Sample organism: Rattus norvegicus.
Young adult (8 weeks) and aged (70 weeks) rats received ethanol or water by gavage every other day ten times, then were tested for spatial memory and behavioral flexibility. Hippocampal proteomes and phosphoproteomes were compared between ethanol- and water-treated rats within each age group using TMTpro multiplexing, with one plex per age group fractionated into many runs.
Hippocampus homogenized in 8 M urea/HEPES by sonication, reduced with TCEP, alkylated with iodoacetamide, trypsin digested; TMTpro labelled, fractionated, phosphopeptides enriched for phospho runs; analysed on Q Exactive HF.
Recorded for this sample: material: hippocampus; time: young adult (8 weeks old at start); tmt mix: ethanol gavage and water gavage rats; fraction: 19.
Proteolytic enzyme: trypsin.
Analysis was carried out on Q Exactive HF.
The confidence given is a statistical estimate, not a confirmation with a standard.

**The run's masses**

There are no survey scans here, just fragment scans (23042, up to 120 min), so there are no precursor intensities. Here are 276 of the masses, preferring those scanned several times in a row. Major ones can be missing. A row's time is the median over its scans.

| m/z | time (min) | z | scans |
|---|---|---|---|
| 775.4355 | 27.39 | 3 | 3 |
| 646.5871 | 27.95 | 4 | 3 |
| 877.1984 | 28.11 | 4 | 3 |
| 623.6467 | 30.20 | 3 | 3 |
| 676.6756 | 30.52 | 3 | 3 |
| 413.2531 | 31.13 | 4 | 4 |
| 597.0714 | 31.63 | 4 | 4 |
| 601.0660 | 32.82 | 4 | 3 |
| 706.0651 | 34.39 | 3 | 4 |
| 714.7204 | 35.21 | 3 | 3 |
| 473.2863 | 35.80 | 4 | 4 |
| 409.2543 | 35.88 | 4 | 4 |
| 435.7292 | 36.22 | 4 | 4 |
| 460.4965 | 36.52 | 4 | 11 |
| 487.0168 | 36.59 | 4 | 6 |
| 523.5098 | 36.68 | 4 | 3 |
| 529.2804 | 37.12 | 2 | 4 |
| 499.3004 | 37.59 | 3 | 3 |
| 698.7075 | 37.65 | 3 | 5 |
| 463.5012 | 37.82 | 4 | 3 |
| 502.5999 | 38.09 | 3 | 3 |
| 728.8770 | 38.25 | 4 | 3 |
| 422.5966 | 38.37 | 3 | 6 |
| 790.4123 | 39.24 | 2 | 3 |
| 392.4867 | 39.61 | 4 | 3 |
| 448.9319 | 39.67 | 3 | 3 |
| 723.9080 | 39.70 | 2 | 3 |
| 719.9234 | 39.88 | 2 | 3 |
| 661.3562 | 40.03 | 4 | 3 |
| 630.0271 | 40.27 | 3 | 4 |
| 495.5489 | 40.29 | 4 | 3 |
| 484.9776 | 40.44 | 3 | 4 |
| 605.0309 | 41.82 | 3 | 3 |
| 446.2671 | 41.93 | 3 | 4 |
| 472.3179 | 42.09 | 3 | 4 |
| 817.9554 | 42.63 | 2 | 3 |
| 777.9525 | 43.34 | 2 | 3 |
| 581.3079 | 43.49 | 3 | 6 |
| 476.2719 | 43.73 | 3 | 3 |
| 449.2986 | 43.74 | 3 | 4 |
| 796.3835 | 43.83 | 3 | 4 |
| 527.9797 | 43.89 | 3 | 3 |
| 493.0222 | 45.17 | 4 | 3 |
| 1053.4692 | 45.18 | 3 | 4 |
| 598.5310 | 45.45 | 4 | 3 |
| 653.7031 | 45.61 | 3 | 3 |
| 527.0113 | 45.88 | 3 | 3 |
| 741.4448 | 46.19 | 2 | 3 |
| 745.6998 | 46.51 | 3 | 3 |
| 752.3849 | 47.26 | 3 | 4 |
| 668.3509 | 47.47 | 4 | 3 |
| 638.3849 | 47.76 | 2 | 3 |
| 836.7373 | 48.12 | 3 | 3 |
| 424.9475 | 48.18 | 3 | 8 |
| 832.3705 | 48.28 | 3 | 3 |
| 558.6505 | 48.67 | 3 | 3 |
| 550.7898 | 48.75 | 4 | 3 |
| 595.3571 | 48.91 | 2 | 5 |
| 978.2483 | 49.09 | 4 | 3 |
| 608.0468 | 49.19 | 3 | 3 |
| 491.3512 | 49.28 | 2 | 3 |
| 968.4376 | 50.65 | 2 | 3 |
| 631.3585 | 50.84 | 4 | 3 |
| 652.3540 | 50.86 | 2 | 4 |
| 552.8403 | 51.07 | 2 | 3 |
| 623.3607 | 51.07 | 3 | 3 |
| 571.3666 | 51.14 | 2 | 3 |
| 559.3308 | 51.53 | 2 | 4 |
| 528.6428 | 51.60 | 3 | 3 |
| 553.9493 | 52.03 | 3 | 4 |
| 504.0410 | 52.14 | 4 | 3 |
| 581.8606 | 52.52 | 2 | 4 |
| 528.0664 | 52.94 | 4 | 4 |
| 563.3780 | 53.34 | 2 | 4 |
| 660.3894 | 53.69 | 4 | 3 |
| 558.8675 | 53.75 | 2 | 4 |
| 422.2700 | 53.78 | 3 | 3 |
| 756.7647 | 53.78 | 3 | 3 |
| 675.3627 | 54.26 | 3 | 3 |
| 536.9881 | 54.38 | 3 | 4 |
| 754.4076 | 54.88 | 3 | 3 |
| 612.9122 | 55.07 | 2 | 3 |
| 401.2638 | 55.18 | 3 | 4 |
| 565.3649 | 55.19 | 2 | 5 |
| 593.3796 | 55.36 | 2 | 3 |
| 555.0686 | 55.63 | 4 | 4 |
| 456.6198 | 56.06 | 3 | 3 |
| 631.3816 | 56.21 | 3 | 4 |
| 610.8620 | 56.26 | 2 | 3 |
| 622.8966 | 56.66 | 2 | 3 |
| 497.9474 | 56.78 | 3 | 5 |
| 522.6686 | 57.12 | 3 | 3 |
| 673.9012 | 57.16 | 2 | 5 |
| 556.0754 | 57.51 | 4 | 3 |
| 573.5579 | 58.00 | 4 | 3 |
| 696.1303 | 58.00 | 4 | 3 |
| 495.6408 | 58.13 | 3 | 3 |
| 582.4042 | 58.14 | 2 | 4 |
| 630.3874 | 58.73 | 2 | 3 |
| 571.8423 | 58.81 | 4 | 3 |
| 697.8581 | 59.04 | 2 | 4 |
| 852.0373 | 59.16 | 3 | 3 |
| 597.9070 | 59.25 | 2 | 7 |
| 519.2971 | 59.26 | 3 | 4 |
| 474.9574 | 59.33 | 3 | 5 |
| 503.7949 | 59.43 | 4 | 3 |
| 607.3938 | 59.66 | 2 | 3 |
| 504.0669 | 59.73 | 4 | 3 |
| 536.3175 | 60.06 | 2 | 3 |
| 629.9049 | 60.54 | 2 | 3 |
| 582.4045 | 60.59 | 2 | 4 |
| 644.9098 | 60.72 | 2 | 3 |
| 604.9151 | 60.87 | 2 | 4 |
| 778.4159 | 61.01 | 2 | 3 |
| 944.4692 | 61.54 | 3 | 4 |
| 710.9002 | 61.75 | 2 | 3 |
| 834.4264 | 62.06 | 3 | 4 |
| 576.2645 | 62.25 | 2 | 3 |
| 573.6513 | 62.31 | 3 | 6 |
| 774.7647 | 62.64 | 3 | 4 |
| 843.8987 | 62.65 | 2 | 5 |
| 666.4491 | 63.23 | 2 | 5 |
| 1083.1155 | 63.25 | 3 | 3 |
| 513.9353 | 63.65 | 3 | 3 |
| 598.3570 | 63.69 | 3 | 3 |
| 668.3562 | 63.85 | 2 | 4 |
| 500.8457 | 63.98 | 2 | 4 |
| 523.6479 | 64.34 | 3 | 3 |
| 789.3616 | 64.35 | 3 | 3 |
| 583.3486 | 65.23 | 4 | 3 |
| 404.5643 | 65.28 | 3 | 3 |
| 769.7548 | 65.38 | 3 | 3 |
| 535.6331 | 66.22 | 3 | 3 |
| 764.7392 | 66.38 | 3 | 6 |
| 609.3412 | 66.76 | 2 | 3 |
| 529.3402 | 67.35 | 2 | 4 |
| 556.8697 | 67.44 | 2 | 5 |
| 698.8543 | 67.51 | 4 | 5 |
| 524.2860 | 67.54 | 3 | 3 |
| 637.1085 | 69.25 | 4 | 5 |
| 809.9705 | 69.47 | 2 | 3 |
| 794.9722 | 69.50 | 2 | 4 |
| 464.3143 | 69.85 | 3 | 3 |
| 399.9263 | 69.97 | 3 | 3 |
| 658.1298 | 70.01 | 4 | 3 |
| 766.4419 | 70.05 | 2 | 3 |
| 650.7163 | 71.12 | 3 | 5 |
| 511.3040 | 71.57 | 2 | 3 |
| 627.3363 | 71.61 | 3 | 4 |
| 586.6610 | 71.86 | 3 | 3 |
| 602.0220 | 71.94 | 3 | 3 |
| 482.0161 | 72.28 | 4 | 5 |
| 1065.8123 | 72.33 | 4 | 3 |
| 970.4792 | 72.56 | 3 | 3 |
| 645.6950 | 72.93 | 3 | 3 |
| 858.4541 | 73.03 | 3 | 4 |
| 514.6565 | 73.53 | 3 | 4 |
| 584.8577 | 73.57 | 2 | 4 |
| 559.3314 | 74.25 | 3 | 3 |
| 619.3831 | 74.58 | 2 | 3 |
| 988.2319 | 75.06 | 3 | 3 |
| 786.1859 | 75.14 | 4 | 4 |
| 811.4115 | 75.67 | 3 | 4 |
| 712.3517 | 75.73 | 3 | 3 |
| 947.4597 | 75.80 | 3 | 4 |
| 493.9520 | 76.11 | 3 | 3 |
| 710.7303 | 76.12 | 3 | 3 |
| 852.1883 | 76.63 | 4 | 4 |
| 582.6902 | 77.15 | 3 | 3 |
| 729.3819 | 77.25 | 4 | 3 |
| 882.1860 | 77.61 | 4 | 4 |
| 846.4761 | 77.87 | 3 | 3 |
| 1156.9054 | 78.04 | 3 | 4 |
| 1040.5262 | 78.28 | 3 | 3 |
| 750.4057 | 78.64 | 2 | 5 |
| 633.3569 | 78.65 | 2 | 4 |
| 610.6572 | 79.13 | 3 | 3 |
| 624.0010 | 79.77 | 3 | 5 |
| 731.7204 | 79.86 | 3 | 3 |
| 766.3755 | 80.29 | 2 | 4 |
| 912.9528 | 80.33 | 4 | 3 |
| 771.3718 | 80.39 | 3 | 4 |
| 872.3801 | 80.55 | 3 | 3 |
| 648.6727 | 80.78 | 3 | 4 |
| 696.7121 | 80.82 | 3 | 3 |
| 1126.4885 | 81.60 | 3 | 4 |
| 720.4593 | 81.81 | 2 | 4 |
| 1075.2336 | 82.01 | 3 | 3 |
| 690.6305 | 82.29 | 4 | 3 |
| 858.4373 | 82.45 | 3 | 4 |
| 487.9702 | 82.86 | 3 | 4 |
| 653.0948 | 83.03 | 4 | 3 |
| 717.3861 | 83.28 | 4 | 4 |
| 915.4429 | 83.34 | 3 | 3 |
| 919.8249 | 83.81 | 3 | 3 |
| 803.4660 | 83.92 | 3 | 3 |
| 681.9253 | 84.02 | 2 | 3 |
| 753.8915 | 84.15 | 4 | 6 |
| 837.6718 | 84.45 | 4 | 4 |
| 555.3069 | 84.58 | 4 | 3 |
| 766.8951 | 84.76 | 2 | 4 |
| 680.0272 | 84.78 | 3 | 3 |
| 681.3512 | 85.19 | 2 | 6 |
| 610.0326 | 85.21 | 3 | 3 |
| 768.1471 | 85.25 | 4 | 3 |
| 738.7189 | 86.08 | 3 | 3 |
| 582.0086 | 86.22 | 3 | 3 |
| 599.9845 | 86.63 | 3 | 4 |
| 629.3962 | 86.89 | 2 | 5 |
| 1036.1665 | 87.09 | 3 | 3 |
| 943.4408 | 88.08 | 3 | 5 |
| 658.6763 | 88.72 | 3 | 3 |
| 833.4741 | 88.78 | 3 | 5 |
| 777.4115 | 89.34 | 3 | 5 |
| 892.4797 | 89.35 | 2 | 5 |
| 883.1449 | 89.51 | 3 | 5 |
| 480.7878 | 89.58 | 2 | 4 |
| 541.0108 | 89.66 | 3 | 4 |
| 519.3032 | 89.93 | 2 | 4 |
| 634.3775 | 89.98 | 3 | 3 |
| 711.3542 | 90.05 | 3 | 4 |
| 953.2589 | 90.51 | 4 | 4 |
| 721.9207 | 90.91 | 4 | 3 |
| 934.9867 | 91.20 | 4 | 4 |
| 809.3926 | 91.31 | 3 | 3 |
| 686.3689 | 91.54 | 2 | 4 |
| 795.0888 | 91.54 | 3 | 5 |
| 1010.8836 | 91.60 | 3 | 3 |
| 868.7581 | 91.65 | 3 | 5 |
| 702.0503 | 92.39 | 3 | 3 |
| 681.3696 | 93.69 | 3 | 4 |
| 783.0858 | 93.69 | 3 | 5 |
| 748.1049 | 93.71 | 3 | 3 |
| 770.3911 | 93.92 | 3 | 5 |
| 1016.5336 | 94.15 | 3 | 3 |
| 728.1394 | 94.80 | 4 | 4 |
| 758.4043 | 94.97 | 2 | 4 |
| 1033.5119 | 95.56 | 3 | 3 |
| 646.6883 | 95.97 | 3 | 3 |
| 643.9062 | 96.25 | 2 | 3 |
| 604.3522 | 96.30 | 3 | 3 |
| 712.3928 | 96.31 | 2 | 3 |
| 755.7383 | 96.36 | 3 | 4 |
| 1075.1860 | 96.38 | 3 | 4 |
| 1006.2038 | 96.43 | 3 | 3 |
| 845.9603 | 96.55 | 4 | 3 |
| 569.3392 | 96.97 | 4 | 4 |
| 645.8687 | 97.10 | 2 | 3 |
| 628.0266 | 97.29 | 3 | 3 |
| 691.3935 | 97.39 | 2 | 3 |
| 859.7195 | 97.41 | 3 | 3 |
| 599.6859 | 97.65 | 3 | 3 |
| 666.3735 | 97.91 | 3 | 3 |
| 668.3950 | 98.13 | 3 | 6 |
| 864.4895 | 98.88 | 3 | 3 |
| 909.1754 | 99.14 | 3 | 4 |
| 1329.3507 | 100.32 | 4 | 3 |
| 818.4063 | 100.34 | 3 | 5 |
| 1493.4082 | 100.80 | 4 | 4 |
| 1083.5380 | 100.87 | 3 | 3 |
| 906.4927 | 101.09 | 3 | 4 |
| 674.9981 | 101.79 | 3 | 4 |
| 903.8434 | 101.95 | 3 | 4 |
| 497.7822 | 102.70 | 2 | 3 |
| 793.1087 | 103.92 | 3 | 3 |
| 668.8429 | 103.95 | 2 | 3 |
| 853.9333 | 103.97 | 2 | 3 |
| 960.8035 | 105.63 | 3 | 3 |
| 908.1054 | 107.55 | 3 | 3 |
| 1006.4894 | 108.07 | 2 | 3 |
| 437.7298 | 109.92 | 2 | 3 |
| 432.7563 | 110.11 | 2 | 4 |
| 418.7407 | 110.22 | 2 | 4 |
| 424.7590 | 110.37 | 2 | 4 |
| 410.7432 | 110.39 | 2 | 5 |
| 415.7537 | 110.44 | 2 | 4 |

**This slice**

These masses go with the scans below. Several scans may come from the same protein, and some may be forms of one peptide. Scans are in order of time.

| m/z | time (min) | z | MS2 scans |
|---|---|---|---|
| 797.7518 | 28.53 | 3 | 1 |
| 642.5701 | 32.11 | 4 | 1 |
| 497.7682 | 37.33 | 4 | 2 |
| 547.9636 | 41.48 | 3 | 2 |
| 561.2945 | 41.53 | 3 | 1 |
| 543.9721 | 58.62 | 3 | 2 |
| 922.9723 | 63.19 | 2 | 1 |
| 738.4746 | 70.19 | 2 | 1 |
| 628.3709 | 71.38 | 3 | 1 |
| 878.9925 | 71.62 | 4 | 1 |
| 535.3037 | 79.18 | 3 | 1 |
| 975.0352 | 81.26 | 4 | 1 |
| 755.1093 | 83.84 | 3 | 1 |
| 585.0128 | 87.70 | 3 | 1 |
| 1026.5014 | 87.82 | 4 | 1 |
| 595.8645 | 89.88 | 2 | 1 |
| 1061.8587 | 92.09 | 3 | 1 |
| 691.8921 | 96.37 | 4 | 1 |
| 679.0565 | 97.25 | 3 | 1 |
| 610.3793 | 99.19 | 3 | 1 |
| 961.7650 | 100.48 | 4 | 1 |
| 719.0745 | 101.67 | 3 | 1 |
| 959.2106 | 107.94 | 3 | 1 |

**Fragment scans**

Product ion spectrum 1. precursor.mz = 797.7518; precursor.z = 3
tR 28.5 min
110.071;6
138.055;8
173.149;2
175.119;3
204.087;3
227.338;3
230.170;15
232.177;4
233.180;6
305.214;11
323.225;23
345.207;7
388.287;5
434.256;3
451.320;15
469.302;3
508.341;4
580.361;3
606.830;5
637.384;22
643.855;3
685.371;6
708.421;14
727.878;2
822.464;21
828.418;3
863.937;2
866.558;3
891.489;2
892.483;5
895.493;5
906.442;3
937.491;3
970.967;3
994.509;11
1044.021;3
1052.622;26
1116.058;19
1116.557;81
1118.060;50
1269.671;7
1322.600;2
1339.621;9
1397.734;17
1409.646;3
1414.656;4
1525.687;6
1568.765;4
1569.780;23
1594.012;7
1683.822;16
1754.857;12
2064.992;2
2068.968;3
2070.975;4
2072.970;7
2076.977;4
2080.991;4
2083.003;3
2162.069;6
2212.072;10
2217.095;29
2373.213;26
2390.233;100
Match: [+304.2071]-EK[+304.2071]ADC[+57.0215]GQGDNAGEK[+304.2071] (very high)
From: THUMP domain containing 3 (Thumpd3, A0A8I6A2Z6)
What each peak is:
451.320: y1
580.361: y2
637.384: y3
708.421: y4
822.464: y5
937.491: y6
994.509: y7
1339.621: y10
1525.687: y12
434.256: b1
866.558: b2
469.302: b3(2+)
1052.622: b4
606.830: b5(2+)
1269.671: b6
1397.734: b7
727.878: b8(2+)
1569.780: b9
1683.822: b10
1754.857: b11
906.442: b12(2+)
970.967: b13(2+)
1322.600: y10-17
305.214: tag ion

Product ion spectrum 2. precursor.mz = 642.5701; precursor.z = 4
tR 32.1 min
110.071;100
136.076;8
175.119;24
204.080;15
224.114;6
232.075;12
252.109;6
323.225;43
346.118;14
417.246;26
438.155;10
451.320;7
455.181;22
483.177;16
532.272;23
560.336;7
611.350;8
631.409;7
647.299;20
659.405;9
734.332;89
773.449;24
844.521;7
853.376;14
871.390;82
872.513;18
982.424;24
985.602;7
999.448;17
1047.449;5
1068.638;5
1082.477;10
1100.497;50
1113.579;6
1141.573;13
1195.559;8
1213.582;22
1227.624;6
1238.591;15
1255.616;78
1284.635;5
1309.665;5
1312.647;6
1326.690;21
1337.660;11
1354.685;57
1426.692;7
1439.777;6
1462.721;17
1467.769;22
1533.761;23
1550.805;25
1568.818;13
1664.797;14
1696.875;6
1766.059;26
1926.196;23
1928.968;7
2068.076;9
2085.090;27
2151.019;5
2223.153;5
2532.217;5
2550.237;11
Match: [+304.2071]-C[+57.0215]ANHPSAVNVLTQHSDDLER (very high)
From: Rho guanine nucleotide exchange factor 6 (Arhgef6, Q5XXR3)
What each peak is:
175.119: y1
417.246: y3
532.272: y4
647.299: y5
734.332: y6
871.390: y7
999.448: y8
1100.497: y9
1213.582: y10
1312.647: y11
1426.692: y12
1141.573: b8
1255.616: b9
1354.685: b10
1467.769: b11
1568.818: b12
1696.875: b13
2151.019: b17
853.376: y7-18
982.424: y8-17
1082.477: y9-18
1195.559: y10-18
1238.591: b9-17
1337.660: b10-17
1550.805: b12-18
1113.579: a8
1227.624: a9
1326.690: a10
1439.777: a11
224.114: internal NH-28
252.109: internal NH
110.071: imm(H)

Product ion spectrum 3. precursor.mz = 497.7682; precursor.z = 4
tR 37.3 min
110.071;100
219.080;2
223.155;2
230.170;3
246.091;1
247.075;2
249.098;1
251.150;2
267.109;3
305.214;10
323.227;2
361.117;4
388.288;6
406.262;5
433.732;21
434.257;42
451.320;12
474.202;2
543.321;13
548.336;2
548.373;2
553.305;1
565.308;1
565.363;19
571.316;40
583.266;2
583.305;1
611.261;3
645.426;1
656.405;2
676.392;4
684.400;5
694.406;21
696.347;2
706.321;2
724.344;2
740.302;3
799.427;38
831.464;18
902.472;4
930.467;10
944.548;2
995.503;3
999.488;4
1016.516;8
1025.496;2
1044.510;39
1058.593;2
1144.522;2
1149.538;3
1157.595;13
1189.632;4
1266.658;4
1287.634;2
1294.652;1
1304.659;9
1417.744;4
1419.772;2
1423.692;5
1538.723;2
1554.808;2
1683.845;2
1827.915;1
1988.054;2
Match: [+304.2071]-EHLDMNLHENK[+304.2071] (very high)
From: THUMP domain containing 3 (Thumpd3, A0A8I6A2Z6)
What each peak is:
451.320: y1
565.363: y2
694.406: y3
831.464: y4
944.548: y5
1058.593: y6
1189.632: y7
1304.659: y8
1417.744: y9
1554.808: y10
434.257: b1
571.316: b2
684.400: b3
799.427: b4
930.467: b5
1044.510: b6
1157.595: b7
1294.652: b8
1423.692: b9
548.336: y2-17
676.392: y3-18
1287.634: y8-17
553.305: b2-18
406.262: a1
543.321: a2
656.405: a3
902.472: a5
1016.516: a6
1266.658: a8
1988.054: precursor
219.080: internal DM-28
223.155: internal HL-28
246.091: internal MN
247.075: internal DM
249.098: internal HE-18
251.150: internal HL
267.109: internal HE
361.117: internal DMN
474.202: internal LDMN
110.071: imm(H)
305.214: tag ion

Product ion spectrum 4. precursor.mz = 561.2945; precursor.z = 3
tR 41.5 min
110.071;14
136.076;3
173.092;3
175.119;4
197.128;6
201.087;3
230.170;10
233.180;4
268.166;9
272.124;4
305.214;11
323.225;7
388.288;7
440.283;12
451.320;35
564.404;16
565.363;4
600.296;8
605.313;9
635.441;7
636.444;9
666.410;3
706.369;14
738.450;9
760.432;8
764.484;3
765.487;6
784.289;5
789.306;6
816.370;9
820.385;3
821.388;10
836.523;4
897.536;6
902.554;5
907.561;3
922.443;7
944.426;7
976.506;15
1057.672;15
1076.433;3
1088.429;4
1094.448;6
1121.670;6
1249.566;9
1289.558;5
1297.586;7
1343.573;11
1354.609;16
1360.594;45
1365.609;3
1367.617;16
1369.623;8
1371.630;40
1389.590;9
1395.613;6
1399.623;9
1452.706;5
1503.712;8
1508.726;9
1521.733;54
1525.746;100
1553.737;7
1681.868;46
Match: no peptide assigned

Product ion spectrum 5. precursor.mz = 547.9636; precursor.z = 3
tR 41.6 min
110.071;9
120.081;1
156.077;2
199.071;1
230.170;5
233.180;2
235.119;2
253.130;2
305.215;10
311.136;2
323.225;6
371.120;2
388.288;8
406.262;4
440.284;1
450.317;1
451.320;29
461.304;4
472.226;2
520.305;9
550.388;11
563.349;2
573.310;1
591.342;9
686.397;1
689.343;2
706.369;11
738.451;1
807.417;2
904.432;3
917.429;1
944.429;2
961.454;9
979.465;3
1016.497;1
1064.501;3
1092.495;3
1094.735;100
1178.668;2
Match: [+304.2071]-TNADTD[-18.0106]GMVK[+304.2071] (moderate) or [+304.2071]-TNADT[-18.0106]DGMVK[+304.2071] (very low)
From: Dihydrolipoyl dehydrogenase, mitochondrial (Dld, Q6P6R2)
What each peak is, taking the likeliest candidate:
451.320: y1
550.388: y2
738.451: y4
406.262: b1
520.305: b2
591.342: b3
706.369: b4
807.417: b5
904.432: b6
961.454: b7
1092.495: b8
689.343: b4-17
944.429: b7-17
563.349: a3
1064.501: a8
371.120: internal DTD[-18.0106]G
305.215: tag ion

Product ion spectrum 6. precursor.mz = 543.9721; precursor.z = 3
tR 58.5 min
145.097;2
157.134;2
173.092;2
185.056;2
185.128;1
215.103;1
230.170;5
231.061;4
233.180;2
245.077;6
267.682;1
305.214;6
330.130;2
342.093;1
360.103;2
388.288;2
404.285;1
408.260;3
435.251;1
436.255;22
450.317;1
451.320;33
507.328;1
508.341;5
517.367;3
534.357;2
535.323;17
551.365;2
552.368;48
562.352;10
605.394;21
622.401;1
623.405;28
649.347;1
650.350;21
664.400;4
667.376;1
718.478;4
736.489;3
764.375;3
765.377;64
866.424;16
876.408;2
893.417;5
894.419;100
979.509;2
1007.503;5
Match: [+304.2071]-MVDDELATK[+304.2071] (very high)
From: Ac1164 (Pdhx, Q7TQ85)
What each peak is:
451.320: y1
552.368: y2
623.405: y3
736.489: y4
436.255: b1
535.323: b2
650.350: b3
765.377: b4
894.419: b5
1007.503: b6
534.357: y2-18
267.682: y2-18(2+)
605.394: y3-18
718.478: y4-18
876.408: b5-18
408.260: a1
507.328: a2
866.424: a5
979.509: a6
145.097: internal AT-28
157.134: internal LA-28
173.092: internal AT
185.128: internal LA
215.103: internal VD
231.061: internal DD
245.077: internal DE
330.130: internal VDD
342.093: internal DDE-18
360.103: internal DDE
305.214: tag ion

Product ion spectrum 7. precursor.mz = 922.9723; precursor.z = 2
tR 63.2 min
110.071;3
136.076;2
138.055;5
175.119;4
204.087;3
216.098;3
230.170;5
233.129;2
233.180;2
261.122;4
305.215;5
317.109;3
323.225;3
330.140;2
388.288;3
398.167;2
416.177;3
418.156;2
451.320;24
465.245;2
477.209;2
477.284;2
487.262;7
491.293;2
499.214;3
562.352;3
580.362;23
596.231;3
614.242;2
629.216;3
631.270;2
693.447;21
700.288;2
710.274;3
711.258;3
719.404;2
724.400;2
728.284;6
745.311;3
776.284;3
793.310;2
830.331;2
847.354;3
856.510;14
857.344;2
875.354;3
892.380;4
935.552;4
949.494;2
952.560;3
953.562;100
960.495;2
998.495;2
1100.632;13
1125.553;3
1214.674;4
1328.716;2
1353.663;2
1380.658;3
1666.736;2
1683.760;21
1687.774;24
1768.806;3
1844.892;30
Match: VGSGDTNNFPYLEK[+304.2071] (very high)
From: N-acetylneuraminate-9-phosphate synthase (Nans, A0A8I6GKW3)
What each peak is:
451.320: y1
580.362: y2
693.447: y3
856.510: y4
953.562: y5
1100.632: y6
1214.674: y7
1328.716: y8
416.177: b5
631.270: b7
745.311: b8
892.380: b9
562.352: y2-18
935.552: y5-18
398.167: b5-18
499.214: b6-18
614.242: b7-17
728.284: b8-17
875.354: b9-17
216.098: internal TN
233.129: internal PY-28
261.122: internal PY
317.109: internal GSGD
330.140: internal TNN
477.209: internal TNNF
136.076: imm(Y)
305.215: tag ion

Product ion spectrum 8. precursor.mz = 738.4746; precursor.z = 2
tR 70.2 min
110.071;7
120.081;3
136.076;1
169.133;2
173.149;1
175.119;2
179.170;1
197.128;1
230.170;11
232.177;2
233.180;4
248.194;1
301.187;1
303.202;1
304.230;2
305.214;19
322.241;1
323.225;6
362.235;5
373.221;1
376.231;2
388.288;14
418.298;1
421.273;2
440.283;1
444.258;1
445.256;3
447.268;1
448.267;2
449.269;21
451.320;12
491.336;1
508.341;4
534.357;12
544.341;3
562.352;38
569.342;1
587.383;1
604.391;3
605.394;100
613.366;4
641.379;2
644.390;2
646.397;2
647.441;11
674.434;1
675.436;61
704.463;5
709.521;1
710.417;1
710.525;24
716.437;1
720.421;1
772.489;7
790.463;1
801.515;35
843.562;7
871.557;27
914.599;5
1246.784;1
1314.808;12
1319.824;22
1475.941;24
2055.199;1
Match: [+304.2071]-GSLLPVPGK[+304.2071] (very high)
From: Protein YIPF1 (Yipf1, Q6P6G5)
What each peak is:
451.320: y1
508.341: y2
605.394: y3
704.463: y4
801.515: y5
914.599: y6
362.235: b1
449.269: b2
562.352: b3
675.436: b4
772.489: b5
871.557: b6
587.383: y3-18
544.341: b3-18
421.273: a2
534.357: a3
647.441: a4
843.562: a6
1475.941: precursor
169.133: internal PV-28
197.128: internal PV
305.214: tag ion

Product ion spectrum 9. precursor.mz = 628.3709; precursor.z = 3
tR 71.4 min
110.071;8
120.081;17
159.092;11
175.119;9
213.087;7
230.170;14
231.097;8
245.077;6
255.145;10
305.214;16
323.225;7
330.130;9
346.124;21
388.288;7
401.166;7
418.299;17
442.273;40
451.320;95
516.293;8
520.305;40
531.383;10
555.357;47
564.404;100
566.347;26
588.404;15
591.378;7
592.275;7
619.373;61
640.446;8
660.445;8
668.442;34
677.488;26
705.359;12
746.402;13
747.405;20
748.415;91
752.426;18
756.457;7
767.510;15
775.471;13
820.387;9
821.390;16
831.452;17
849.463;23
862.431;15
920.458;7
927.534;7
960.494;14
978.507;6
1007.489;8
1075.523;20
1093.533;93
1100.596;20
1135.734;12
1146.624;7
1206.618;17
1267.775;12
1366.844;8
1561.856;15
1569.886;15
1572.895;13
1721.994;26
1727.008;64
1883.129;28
Match: [+304.2071]-SQVETEDLILK[+304.2071] (very high)
From: Aquaporin-4 (Aqp4, P47863)
What each peak is:
451.320: y1
564.404: y2
677.488: y3
520.305: b2
619.373: b3
748.415: b4
849.463: b5
978.507: b6
1093.533: b7
1206.618: b8
831.452: b5-18
960.494: b6-18
1075.523: b7-18
591.378: a3
213.087: internal ET-18
231.097: internal ET
245.077: internal ED
346.124: internal TED
305.214: tag ion

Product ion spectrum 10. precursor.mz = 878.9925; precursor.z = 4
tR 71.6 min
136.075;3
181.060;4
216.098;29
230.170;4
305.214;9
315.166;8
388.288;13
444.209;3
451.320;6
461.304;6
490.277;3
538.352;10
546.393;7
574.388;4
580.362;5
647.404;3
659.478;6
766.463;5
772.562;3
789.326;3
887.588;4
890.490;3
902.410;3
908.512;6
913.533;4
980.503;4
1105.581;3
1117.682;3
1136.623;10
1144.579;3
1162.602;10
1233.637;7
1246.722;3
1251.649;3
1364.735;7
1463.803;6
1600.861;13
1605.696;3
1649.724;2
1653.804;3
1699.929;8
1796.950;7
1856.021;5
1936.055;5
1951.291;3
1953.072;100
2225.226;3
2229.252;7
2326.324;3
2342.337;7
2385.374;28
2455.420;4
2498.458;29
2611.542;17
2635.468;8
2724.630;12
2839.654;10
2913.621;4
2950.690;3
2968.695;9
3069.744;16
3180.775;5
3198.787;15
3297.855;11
Match: SQVETEDLILK[+304.2071]PGVVHVIDIDRGDEK[+304.2071] (very high)
From: Aquaporin-4 (Aqp4, P47863)
What each peak is:
451.320: y1
580.362: y2
908.512: y5
1136.623: y7
1251.649: y8
1364.735: y9
1463.803: y10
1600.861: y11
1699.929: y12
1856.021: y14
1953.072: y15
2385.374: y16
2498.458: y17
2611.542: y18
2724.630: y19
2839.654: y20
2968.695: y21
3069.744: y22
3198.787: y23
3297.855: y24
216.098: b2
315.166: b3
444.209: b4
789.326: b7
902.410: b8
1233.637: y8-18
1936.055: y15-17
2950.690: y21-18
3180.775: y23-18
490.277: internal PGVVH
546.393: internal LK[+304.2071]
659.478: internal ILK[+304.2071]
772.562: internal LILK[+304.2071]
305.214: tag ion

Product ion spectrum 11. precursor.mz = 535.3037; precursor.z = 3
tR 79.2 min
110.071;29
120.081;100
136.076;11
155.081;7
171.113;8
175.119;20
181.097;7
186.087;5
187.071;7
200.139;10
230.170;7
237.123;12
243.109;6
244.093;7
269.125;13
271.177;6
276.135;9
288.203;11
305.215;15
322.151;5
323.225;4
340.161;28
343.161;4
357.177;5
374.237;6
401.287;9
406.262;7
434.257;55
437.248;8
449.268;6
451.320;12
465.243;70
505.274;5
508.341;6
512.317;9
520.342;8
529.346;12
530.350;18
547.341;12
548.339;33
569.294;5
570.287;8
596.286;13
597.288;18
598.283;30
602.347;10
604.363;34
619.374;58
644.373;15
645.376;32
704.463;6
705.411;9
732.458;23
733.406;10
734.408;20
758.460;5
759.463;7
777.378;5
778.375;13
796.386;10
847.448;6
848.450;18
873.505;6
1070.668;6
Match: [+304.2071]-ELGENLDQILR (very high)
From: Importin 9 (Ipo9, D4A857)
What each peak is:
175.119: y1
288.203: y2
401.287: y3
529.346: y4
644.373: y5
434.257: b1
547.341: b2
604.363: b3
733.406: b4
847.448: b5
271.177: y2-17
512.317: y4-17
406.262: a1
705.411: a4
343.161: internal NLD
357.177: internal ENL
305.215: tag ion

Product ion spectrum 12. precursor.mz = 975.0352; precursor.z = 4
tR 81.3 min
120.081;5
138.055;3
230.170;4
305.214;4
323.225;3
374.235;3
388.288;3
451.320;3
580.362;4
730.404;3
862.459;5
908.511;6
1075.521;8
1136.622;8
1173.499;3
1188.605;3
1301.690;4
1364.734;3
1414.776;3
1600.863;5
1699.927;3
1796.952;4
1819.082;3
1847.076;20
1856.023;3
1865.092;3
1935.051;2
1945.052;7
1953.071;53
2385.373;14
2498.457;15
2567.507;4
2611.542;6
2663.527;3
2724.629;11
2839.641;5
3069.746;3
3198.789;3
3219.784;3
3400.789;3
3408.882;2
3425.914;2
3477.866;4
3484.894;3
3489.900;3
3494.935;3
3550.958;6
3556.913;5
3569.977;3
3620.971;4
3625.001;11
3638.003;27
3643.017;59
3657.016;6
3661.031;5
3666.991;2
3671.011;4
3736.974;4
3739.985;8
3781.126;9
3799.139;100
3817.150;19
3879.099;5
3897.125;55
Match: no confident match

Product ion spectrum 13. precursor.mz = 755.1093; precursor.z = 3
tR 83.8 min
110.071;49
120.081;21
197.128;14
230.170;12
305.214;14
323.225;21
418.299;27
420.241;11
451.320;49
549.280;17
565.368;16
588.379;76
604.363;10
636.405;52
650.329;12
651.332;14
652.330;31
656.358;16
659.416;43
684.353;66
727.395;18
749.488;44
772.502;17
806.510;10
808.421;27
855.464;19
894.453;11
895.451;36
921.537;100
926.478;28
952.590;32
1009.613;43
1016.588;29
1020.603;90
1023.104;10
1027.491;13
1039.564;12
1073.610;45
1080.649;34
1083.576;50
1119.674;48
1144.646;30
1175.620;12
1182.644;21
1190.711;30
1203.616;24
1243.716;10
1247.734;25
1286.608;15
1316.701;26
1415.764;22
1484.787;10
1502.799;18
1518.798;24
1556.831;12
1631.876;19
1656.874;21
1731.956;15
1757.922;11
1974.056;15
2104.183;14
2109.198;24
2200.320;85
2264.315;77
Match: [+304.2071]-IFAIGDVVAGPM[+15.9949]LAHK[+304.2071] (moderate) or [+304.2071]-IFAIGDVVAGP[+15.9949]MLAHK[+304.2071] (very low)
From: Dihydrolipoyl dehydrogenase, mitochondrial (Dld, Q6P6R2)
What each peak is, taking the likeliest candidate:
451.320: y1
588.379: y2
659.416: y3
772.502: y4
1016.588: y6
1073.610: y7
1144.646: y8
1243.716: y9
418.299: b1
565.368: b2
636.405: b3
749.488: b4
806.510: b5
921.537: b6
1020.603: b7
1119.674: b8
1190.711: b9
1247.734: b10
952.590: y6-64
1009.613: y7-64
1080.649: y8-64
110.071: imm(H)
120.081: imm(F)
305.214: tag ion

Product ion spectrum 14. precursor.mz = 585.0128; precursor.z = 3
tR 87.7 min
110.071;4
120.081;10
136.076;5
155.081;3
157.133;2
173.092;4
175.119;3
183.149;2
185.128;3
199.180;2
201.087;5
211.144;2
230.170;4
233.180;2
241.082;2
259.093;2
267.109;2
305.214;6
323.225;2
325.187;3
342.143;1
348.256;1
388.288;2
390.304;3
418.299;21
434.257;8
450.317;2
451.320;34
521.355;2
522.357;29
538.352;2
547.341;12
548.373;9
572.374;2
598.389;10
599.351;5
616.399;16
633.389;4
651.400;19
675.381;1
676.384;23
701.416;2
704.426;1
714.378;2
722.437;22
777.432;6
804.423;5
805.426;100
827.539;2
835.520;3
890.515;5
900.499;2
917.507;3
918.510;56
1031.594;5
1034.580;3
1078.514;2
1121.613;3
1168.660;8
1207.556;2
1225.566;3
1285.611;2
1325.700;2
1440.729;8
Match: [+304.2071]-EIEELLAEAK[+304.2071] (very high)
From: BTB/POZ domain-containing adapter for CUL3-mediated RhoA degradation protein 3 (Kctd10, Q7TPL3)
What each peak is:
451.320: y1
522.357: y2
651.400: y3
722.437: y4
835.520: y5
434.257: b1
547.341: b2
676.384: b3
805.426: b4
918.510: b5
1031.594: b6
633.389: y3-18
704.426: y4-18
900.499: b5-18
777.432: a4
890.515: a5
157.133: internal LA-28
173.092: internal AE-28
185.128: internal LA
201.087: internal AE
241.082: internal EE-18
259.093: internal EE
305.214: tag ion

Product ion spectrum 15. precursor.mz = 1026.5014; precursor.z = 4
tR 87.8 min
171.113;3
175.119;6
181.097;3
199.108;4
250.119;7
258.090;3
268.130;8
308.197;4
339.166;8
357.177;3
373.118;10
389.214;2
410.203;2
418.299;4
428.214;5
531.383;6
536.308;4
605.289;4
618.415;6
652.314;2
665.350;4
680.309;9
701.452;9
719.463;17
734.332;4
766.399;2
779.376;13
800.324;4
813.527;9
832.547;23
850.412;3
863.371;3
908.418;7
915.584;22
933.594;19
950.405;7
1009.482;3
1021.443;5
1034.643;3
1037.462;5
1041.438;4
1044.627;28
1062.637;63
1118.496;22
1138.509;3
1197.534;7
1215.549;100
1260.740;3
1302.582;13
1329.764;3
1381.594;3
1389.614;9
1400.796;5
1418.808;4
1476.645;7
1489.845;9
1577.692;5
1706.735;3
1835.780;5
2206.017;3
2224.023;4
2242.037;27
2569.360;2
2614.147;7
Match: [+304.2071]-LLSTITEPTSAAPC[+57.0215]DPPLVEETSSSPPASEESEVDR (very high)
From: Phosphatidylinositol 3,4,5-trisphosphate-dependent Rac exchanger 1 protein (Prex1, A0A8I6GLR6)
What each peak is:
175.119: y1
389.214: y3
605.289: y5
734.332: y6
863.371: y7
950.405: y8
1021.443: y9
1118.496: y10
1215.549: y11
1302.582: y12
1389.614: y13
1476.645: y14
1577.692: y15
1706.735: y16
1835.780: y17
2242.037: y21
2614.147: y24
418.299: b1
531.383: b2
618.415: b3
719.463: b4
832.547: b5
933.594: b6
1062.637: b7
1260.740: b9
1418.808: b11
1489.845: b12
1197.534: y11-18
2224.023: y21-18
701.452: b4-18
915.584: b6-18
1044.627: b7-18
1329.764: b10-18
1400.796: b11-18
1034.643: a7
171.113: internal PT-28
181.097: internal PT-18
199.108: internal PT
258.090: internal PC[+57.0215]
308.197: internal PPL
357.177: internal PTSA
373.118: internal PC[+57.0215]D
428.214: internal PTSAA
536.308: internal PPLVE
665.350: internal PPLVEE
680.309: internal PC[+57.0215]DPPL

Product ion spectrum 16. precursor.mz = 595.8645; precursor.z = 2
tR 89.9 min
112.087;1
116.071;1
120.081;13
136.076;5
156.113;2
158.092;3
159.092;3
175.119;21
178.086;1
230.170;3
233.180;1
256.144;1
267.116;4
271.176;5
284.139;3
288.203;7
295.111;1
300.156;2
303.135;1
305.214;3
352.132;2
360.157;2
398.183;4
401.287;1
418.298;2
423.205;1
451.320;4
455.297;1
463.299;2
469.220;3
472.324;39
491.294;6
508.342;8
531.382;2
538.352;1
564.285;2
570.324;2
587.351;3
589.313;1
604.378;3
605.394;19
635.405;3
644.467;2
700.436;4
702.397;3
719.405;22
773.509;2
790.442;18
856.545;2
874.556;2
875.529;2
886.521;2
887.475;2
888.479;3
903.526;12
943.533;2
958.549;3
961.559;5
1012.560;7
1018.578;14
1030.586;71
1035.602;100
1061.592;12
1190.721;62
Match: [+304.2071]-WLDALIR (very high)
From: Phosphatidylinositol 3,4,5-trisphosphate-dependent Rac exchanger 1 protein (Prex1, A0A8I6GLR6)
What each peak is:
175.119: y1
288.203: y2
401.287: y3
472.324: y4
587.351: y5
700.436: y6
491.294: b1
604.378: b2
719.405: b3
790.442: b4
903.526: b5
158.092: y1-17
271.176: y2-17
455.297: y4-17
570.324: y5-17
463.299: a1
875.529: a5
1190.721: precursor
300.156: internal LDA
112.087: imm(R-17)
159.092: imm(W)
305.214: tag ion
Probable second peptide in the scan: [+304.2071]-LLLETYLPSK[+304.2071]/3 at m/z 595.71, with y1 451.320, b2 531.382, y2 538.352, y3 635.405, b3 644.467, b4 773.509, b5 874.556

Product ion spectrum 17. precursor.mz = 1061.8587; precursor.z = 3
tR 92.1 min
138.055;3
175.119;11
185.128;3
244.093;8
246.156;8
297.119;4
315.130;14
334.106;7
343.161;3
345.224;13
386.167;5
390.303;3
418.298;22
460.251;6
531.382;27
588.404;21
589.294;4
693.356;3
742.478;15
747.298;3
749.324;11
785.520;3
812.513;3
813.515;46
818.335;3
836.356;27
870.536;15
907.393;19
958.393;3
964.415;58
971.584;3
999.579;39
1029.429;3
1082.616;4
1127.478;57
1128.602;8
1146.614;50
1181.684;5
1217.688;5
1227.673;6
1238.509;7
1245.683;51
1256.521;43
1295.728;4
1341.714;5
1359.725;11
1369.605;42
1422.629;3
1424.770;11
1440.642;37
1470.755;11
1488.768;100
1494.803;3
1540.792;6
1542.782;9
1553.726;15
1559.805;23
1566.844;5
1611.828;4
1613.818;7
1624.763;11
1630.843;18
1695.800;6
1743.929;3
Match: [+304.2071]-ILGPGAGEM[+15.9949]VNEAALALEYGASC[+57.0215]EDVAR (very high)
From: Dihydrolipoyl dehydrogenase, mitochondrial (Dld, Q6P6R2)
What each peak is:
175.119: y1
246.156: y2
345.224: y3
460.251: y4
589.294: y5
749.324: y6
836.356: y7
907.393: y8
964.415: y9
1127.478: y10
1256.521: y11
1369.605: y12
1440.642: y13
1553.726: y14
1624.763: y15
1695.800: y16
418.298: b1
531.382: b2
588.404: b3
742.478: b5
813.515: b6
870.536: b7
999.579: b8
1146.614: b9
1245.683: b10
1359.725: b11
1488.768: b12
1559.805: b13
1630.843: b14
1743.929: b15
1238.509: y11-18
1422.629: y13-18
1082.616: b9-64
1128.602: b9-18
1181.684: b10-64
1227.673: b10-18
1295.728: b11-64
1341.714: b11-18
1424.770: b12-64
1470.755: b12-18
1542.782: b13-17
1566.844: b14-64
1613.818: b14-17
390.303: a1
785.520: a6
971.584: a8
1217.688: a10
185.128: internal AL
244.093: internal NE
297.119: internal NEA-18
315.130: internal NEA
334.106: internal GEM[+15.9949]
343.161: internal VNE
386.167: internal NEAA

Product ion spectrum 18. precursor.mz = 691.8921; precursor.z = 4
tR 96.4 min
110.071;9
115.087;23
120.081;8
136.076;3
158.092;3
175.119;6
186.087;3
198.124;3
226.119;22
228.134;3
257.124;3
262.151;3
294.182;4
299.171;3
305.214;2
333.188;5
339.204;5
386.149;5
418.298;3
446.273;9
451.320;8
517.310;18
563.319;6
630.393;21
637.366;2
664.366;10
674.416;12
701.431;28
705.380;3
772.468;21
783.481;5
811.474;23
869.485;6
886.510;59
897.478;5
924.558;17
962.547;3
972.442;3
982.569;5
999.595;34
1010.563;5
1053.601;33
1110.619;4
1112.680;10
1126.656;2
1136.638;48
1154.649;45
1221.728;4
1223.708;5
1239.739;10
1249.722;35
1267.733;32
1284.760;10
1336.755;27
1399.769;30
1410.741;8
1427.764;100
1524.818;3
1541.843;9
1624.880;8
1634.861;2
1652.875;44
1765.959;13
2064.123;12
Match: [+304.2071]-IAANHLETLC[+57.0215]PQIINAALALASR (very high)
From: Catenin alpha 3 (Ctnna3, A0A0G2JX81)
What each peak is:
175.119: y1
262.151: y2
333.188: y3
446.273: y4
517.310: y5
630.393: y6
701.431: y7
772.468: y8
886.510: y9
999.595: y10
1112.680: y11
418.298: b1
674.416: b4
811.474: b5
924.558: b6
1053.601: b7
1154.649: b8
1267.733: b9
1427.764: b10
1524.818: b11
1652.875: b12
1765.959: b13
2064.123: b16
158.092: y1-17
869.485: y9-17
982.569: y10-17
1223.708: y12-17
1136.638: b8-18
1249.722: b9-18
1410.741: b10-17
705.380: b10-18(2+)
1634.861: b12-18
783.481: a5
1126.656: a8
1239.739: a9
1399.769: a10
1624.880: a12
186.087: internal AN
198.124: internal PQ-28
226.119: internal PQ
228.134: internal IN
257.124: internal AAN
299.171: internal INA
339.204: internal PQI
386.149: internal C[+57.0215]PQ
637.366: internal PQIINA
110.071: imm(H)
305.214: tag ion

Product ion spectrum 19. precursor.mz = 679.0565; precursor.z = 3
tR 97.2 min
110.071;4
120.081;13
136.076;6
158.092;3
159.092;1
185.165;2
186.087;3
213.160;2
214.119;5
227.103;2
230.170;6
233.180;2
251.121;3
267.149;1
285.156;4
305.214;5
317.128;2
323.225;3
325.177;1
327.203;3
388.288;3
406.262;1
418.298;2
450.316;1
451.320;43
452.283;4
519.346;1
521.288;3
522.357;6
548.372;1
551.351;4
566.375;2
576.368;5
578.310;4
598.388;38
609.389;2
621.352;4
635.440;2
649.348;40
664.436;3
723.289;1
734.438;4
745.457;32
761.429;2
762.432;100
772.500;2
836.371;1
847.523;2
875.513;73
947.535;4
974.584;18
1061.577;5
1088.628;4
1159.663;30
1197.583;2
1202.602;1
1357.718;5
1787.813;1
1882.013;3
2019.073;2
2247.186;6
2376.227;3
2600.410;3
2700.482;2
Match: [+304.2071]-TDGALLVNAMFFK[+304.2071] (very high)
From: Serpin H1 (Serpinh1, P29457)
What each peak is:
451.320: y1
598.388: y2
745.457: y3
947.535: y5
1061.577: y6
406.262: b1
521.288: b2
578.310: b3
649.348: b4
762.432: b5
875.513: b6
974.584: b7
1088.628: b8
1159.663: b9
621.352: a4
734.438: a5
847.523: a6
158.092: internal NA-28
185.165: internal LV-28
186.087: internal NA
213.160: internal LV
214.119: internal VN
285.156: internal VNA
317.128: internal NAM
327.203: internal LVN
120.081: imm(F)
305.214: tag ion

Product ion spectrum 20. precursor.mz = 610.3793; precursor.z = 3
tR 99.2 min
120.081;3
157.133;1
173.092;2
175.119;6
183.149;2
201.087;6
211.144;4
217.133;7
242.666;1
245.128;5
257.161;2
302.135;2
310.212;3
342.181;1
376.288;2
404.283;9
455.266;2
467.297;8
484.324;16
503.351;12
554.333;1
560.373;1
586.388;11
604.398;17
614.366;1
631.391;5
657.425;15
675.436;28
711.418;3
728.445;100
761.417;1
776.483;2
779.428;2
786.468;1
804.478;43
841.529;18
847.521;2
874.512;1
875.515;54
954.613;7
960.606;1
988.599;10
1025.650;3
Match: [+304.2071]-VVTAEAIIPFPLVR (very high)
From: Misato mitochondrial distribution and morphology regulator 1 (Msto1, A0A8I6AIT8)
What each peak is:
175.119: y1
484.324: y4
242.666: y4(2+)
631.391: y5
728.445: y6
841.529: y7
954.613: y8
1025.650: y9
404.283: b1
503.351: b2
604.398: b3
675.436: b4
804.478: b5
875.515: b6
988.599: b7
257.161: y2-17
467.297: y4-17
614.366: y5-17
711.418: y6-17
586.388: b3-18
657.425: b4-18
786.468: b5-18
376.288: a1
776.483: a5
847.521: a6
960.606: a7
173.092: internal TA
183.149: internal IP-28
201.087: internal AE
211.144: internal IP
217.133: internal PF-28
245.128: internal PF
302.135: internal TAE
310.212: internal PLV
342.181: internal PFP
455.266: internal IPFP
554.333: internal PFPLV
120.081: imm(F)

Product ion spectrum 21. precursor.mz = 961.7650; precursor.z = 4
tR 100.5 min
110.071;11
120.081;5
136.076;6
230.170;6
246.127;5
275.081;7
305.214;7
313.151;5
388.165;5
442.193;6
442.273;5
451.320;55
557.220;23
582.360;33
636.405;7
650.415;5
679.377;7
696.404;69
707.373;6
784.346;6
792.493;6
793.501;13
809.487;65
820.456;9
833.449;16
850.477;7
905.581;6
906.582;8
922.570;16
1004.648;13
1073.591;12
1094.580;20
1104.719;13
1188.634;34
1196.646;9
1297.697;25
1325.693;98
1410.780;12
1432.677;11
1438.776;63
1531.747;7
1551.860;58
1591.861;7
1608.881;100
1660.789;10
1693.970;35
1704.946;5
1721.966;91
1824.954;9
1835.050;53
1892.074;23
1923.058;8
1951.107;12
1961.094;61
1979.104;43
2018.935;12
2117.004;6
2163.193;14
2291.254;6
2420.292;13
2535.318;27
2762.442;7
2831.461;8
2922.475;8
Match: [+304.2071]-HYLDQLNHILGILGSPSQEDLNC[+57.0215]IINMK[+304.2071] (very high)
From: Mitogen-activated protein kinase 3 (Mapk3, P21708)
What each peak is:
451.320: y1
582.360: y2
696.404: y3
809.487: y4
922.570: y5
1196.646: y7
442.273: b1
833.449: b4
1188.634: b7
1325.693: b8
1438.776: b9
1551.860: b10
1608.881: b11
1721.966: b12
1835.050: b13
1892.074: b14
1979.104: b15
2163.193: b17
2291.254: b18
2420.292: b19
2535.318: b20
2762.442: b22
2922.475: b23
679.377: y3-17
1591.861: b11-17
1704.946: b12-17
1961.094: b15-18
1073.591: b17-17(2+)
1297.697: a8
1410.780: a9
1693.970: a12
1951.107: a15
275.081: internal NC[+57.0215]
313.151: internal PSQ
388.165: internal LNC[+57.0215]
442.193: internal PSQE
557.220: internal PSQED
110.071: imm(H)
136.076: imm(Y)
305.214: tag ion

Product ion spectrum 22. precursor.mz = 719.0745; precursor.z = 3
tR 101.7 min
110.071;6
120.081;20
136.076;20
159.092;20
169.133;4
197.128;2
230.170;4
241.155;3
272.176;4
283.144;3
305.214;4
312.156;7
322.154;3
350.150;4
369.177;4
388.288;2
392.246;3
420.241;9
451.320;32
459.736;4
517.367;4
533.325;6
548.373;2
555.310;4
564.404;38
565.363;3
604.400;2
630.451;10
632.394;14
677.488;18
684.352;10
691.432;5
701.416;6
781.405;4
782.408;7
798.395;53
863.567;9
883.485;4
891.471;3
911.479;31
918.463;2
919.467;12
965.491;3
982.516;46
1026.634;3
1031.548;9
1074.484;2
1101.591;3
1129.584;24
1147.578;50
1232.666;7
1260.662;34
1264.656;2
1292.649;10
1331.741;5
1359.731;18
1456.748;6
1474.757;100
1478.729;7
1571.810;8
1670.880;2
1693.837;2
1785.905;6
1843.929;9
Match: [+304.2071]-SYENLAFYWILK[+304.2071] (very high)
From: Carboxypeptidase (Scpep1, A0ABK0LIE0)
What each peak is:
451.320: y1
564.404: y2
677.488: y3
863.567: y4
1026.634: y5
392.246: b1
555.310: b2
684.352: b3
798.395: b4
911.479: b5
982.516: b6
1129.584: b7
1292.649: b8
1478.729: b9
965.491: b6-17
883.485: a5
1101.591: a7
1264.656: a8
322.154: internal YW-28
350.150: internal YW
120.081: imm(F)
136.076: imm(Y)
159.092: imm(W)
305.214: tag ion

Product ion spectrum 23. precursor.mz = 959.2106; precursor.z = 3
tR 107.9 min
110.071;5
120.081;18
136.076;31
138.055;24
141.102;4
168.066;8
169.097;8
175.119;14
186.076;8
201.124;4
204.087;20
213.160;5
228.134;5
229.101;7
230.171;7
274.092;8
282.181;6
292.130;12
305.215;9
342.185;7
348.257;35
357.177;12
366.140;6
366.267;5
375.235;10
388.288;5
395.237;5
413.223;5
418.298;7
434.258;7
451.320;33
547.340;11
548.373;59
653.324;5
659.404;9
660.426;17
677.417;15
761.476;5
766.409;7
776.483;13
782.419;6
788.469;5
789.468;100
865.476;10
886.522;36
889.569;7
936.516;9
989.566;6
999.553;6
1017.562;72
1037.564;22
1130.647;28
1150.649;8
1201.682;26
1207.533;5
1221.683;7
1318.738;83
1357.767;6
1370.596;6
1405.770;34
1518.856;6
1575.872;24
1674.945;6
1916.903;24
Match: [+304.2071]-ELLEPMLAVGLSPALTAVLYDLSR (very high)
From: Serine/threonine-protein kinase mTOR (Mtor, P42346)
What each peak is:
175.119: y1
375.235: y3
653.324: y5
766.409: y6
865.476: y7
936.516: y8
1037.564: y9
1150.649: y10
1221.683: y11
1318.738: y12
1405.770: y13
1518.856: y14
1575.872: y15
1674.945: y16
434.258: b1
547.340: b2
660.426: b3
789.468: b4
886.522: b5
1017.562: b6
1130.647: b7
1201.682: b8
1357.767: b10
999.553: b6-18
761.476: a4
989.566: a6
141.102: internal PA-28
169.097: internal PA
201.124: internal LS
213.160: internal VL
228.134: internal AVG
229.101: internal PM
282.181: internal PAL
342.185: internal PML
413.223: internal PMLA
136.076: imm(Y)
305.215: tag ion

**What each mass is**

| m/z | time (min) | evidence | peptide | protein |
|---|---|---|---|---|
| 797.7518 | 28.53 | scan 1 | [+304.2071]-EK[+304.2071]ADC[+57.0215]GQGDNAGEK[+304.2071] | Thumpd3 |
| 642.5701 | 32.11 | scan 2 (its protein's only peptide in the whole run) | [+304.2071]-C[+57.0215]ANHPSAVNVLTQHSDDLER | Arhgef6 (rests on one peptide) |
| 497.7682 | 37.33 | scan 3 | [+304.2071]-EHLDMNLHENK[+304.2071] | Thumpd3 |
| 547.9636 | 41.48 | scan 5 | [+304.2071]-TNADTD[-18.0106]GMVK[+304.2071] (site uncertain) | Dld |
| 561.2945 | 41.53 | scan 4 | unlabelled | - |
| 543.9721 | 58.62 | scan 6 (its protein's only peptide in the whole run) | [+304.2071]-MVDDELATK[+304.2071] | Pdhx (rests on one peptide) |
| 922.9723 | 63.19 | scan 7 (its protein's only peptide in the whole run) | VGSGDTNNFPYLEK[+304.2071] | Nans (rests on one peptide) |
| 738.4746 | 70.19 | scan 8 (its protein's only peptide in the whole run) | [+304.2071]-GSLLPVPGK[+304.2071] | Yipf1 (rests on one peptide) |
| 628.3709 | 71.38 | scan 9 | [+304.2071]-SQVETEDLILK[+304.2071] | Aqp4 |
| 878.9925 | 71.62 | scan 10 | SQVETEDLILK[+304.2071]PGVVHVIDIDRGDEK[+304.2071] | Aqp4 |
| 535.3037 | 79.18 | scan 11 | [+304.2071]-ELGENLDQILR | Ipo9 |
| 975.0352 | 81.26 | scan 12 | unlabelled | - |
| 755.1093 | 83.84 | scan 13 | [+304.2071]-IFAIGDVVAGPM[+15.9949]LAHK[+304.2071] (site uncertain) | Dld |
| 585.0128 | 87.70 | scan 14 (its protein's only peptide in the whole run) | [+304.2071]-EIEELLAEAK[+304.2071] | Kctd10 (rests on one peptide) |
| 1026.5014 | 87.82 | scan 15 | [+304.2071]-LLSTITEPTSAAPC[+57.0215]DPPLVEETSSSPPASEESEVDR | Prex1 |
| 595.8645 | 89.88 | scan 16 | [+304.2071]-WLDALIR | Prex1 |
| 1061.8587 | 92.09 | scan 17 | [+304.2071]-ILGPGAGEM[+15.9949]VNEAALALEYGASC[+57.0215]EDVAR | Dld |
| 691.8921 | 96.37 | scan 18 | [+304.2071]-IAANHLETLC[+57.0215]PQIINAALALASR | Ctnna3 |
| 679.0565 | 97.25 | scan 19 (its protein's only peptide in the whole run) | [+304.2071]-TDGALLVNAMFFK[+304.2071] | Serpinh1 (rests on one peptide) |
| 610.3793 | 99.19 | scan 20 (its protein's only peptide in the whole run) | [+304.2071]-VVTAEAIIPFPLVR | Msto1 (rests on one peptide) |
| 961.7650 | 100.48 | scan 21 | [+304.2071]-HYLDQLNHILGILGSPSQEDLNC[+57.0215]IINMK[+304.2071] | Mapk3 |
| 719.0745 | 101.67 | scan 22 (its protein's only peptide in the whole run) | [+304.2071]-SYENLAFYWILK[+304.2071] | Scpep1 (rests on one peptide) |
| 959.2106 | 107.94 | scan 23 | [+304.2071]-ELLEPMLAVGLSPALTAVLYDLSR | Mtor |

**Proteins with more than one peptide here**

- Scans 1 and 3: 2 peptides of THUMP domain containing 3 (Thumpd3, A0A8I6A2Z6). These scans cover residues 49-59 and 196-209 of its 543 residues.
- Scans 5, 13 and 17: 3 peptides of Dihydrolipoyl dehydrogenase, mitochondrial (Dld, Q6P6R2). These scans cover residues 350-365, 431-440 and 455-482 of its 509 residues.
- Scans 9 and 10: 2 peptides of Aquaporin-4 (Aqp4, P47863). These scans cover residues 285-310 of its 323 residues.
- Scans 15 and 16: 2 peptides of Phosphatidylinositol 3,4,5-trisphosphate-dependent Rac exchanger 1 protein (Prex1, A0A8I6GLR6). These scans cover residues 378-384 and 1090-1125 of its 1646 residues.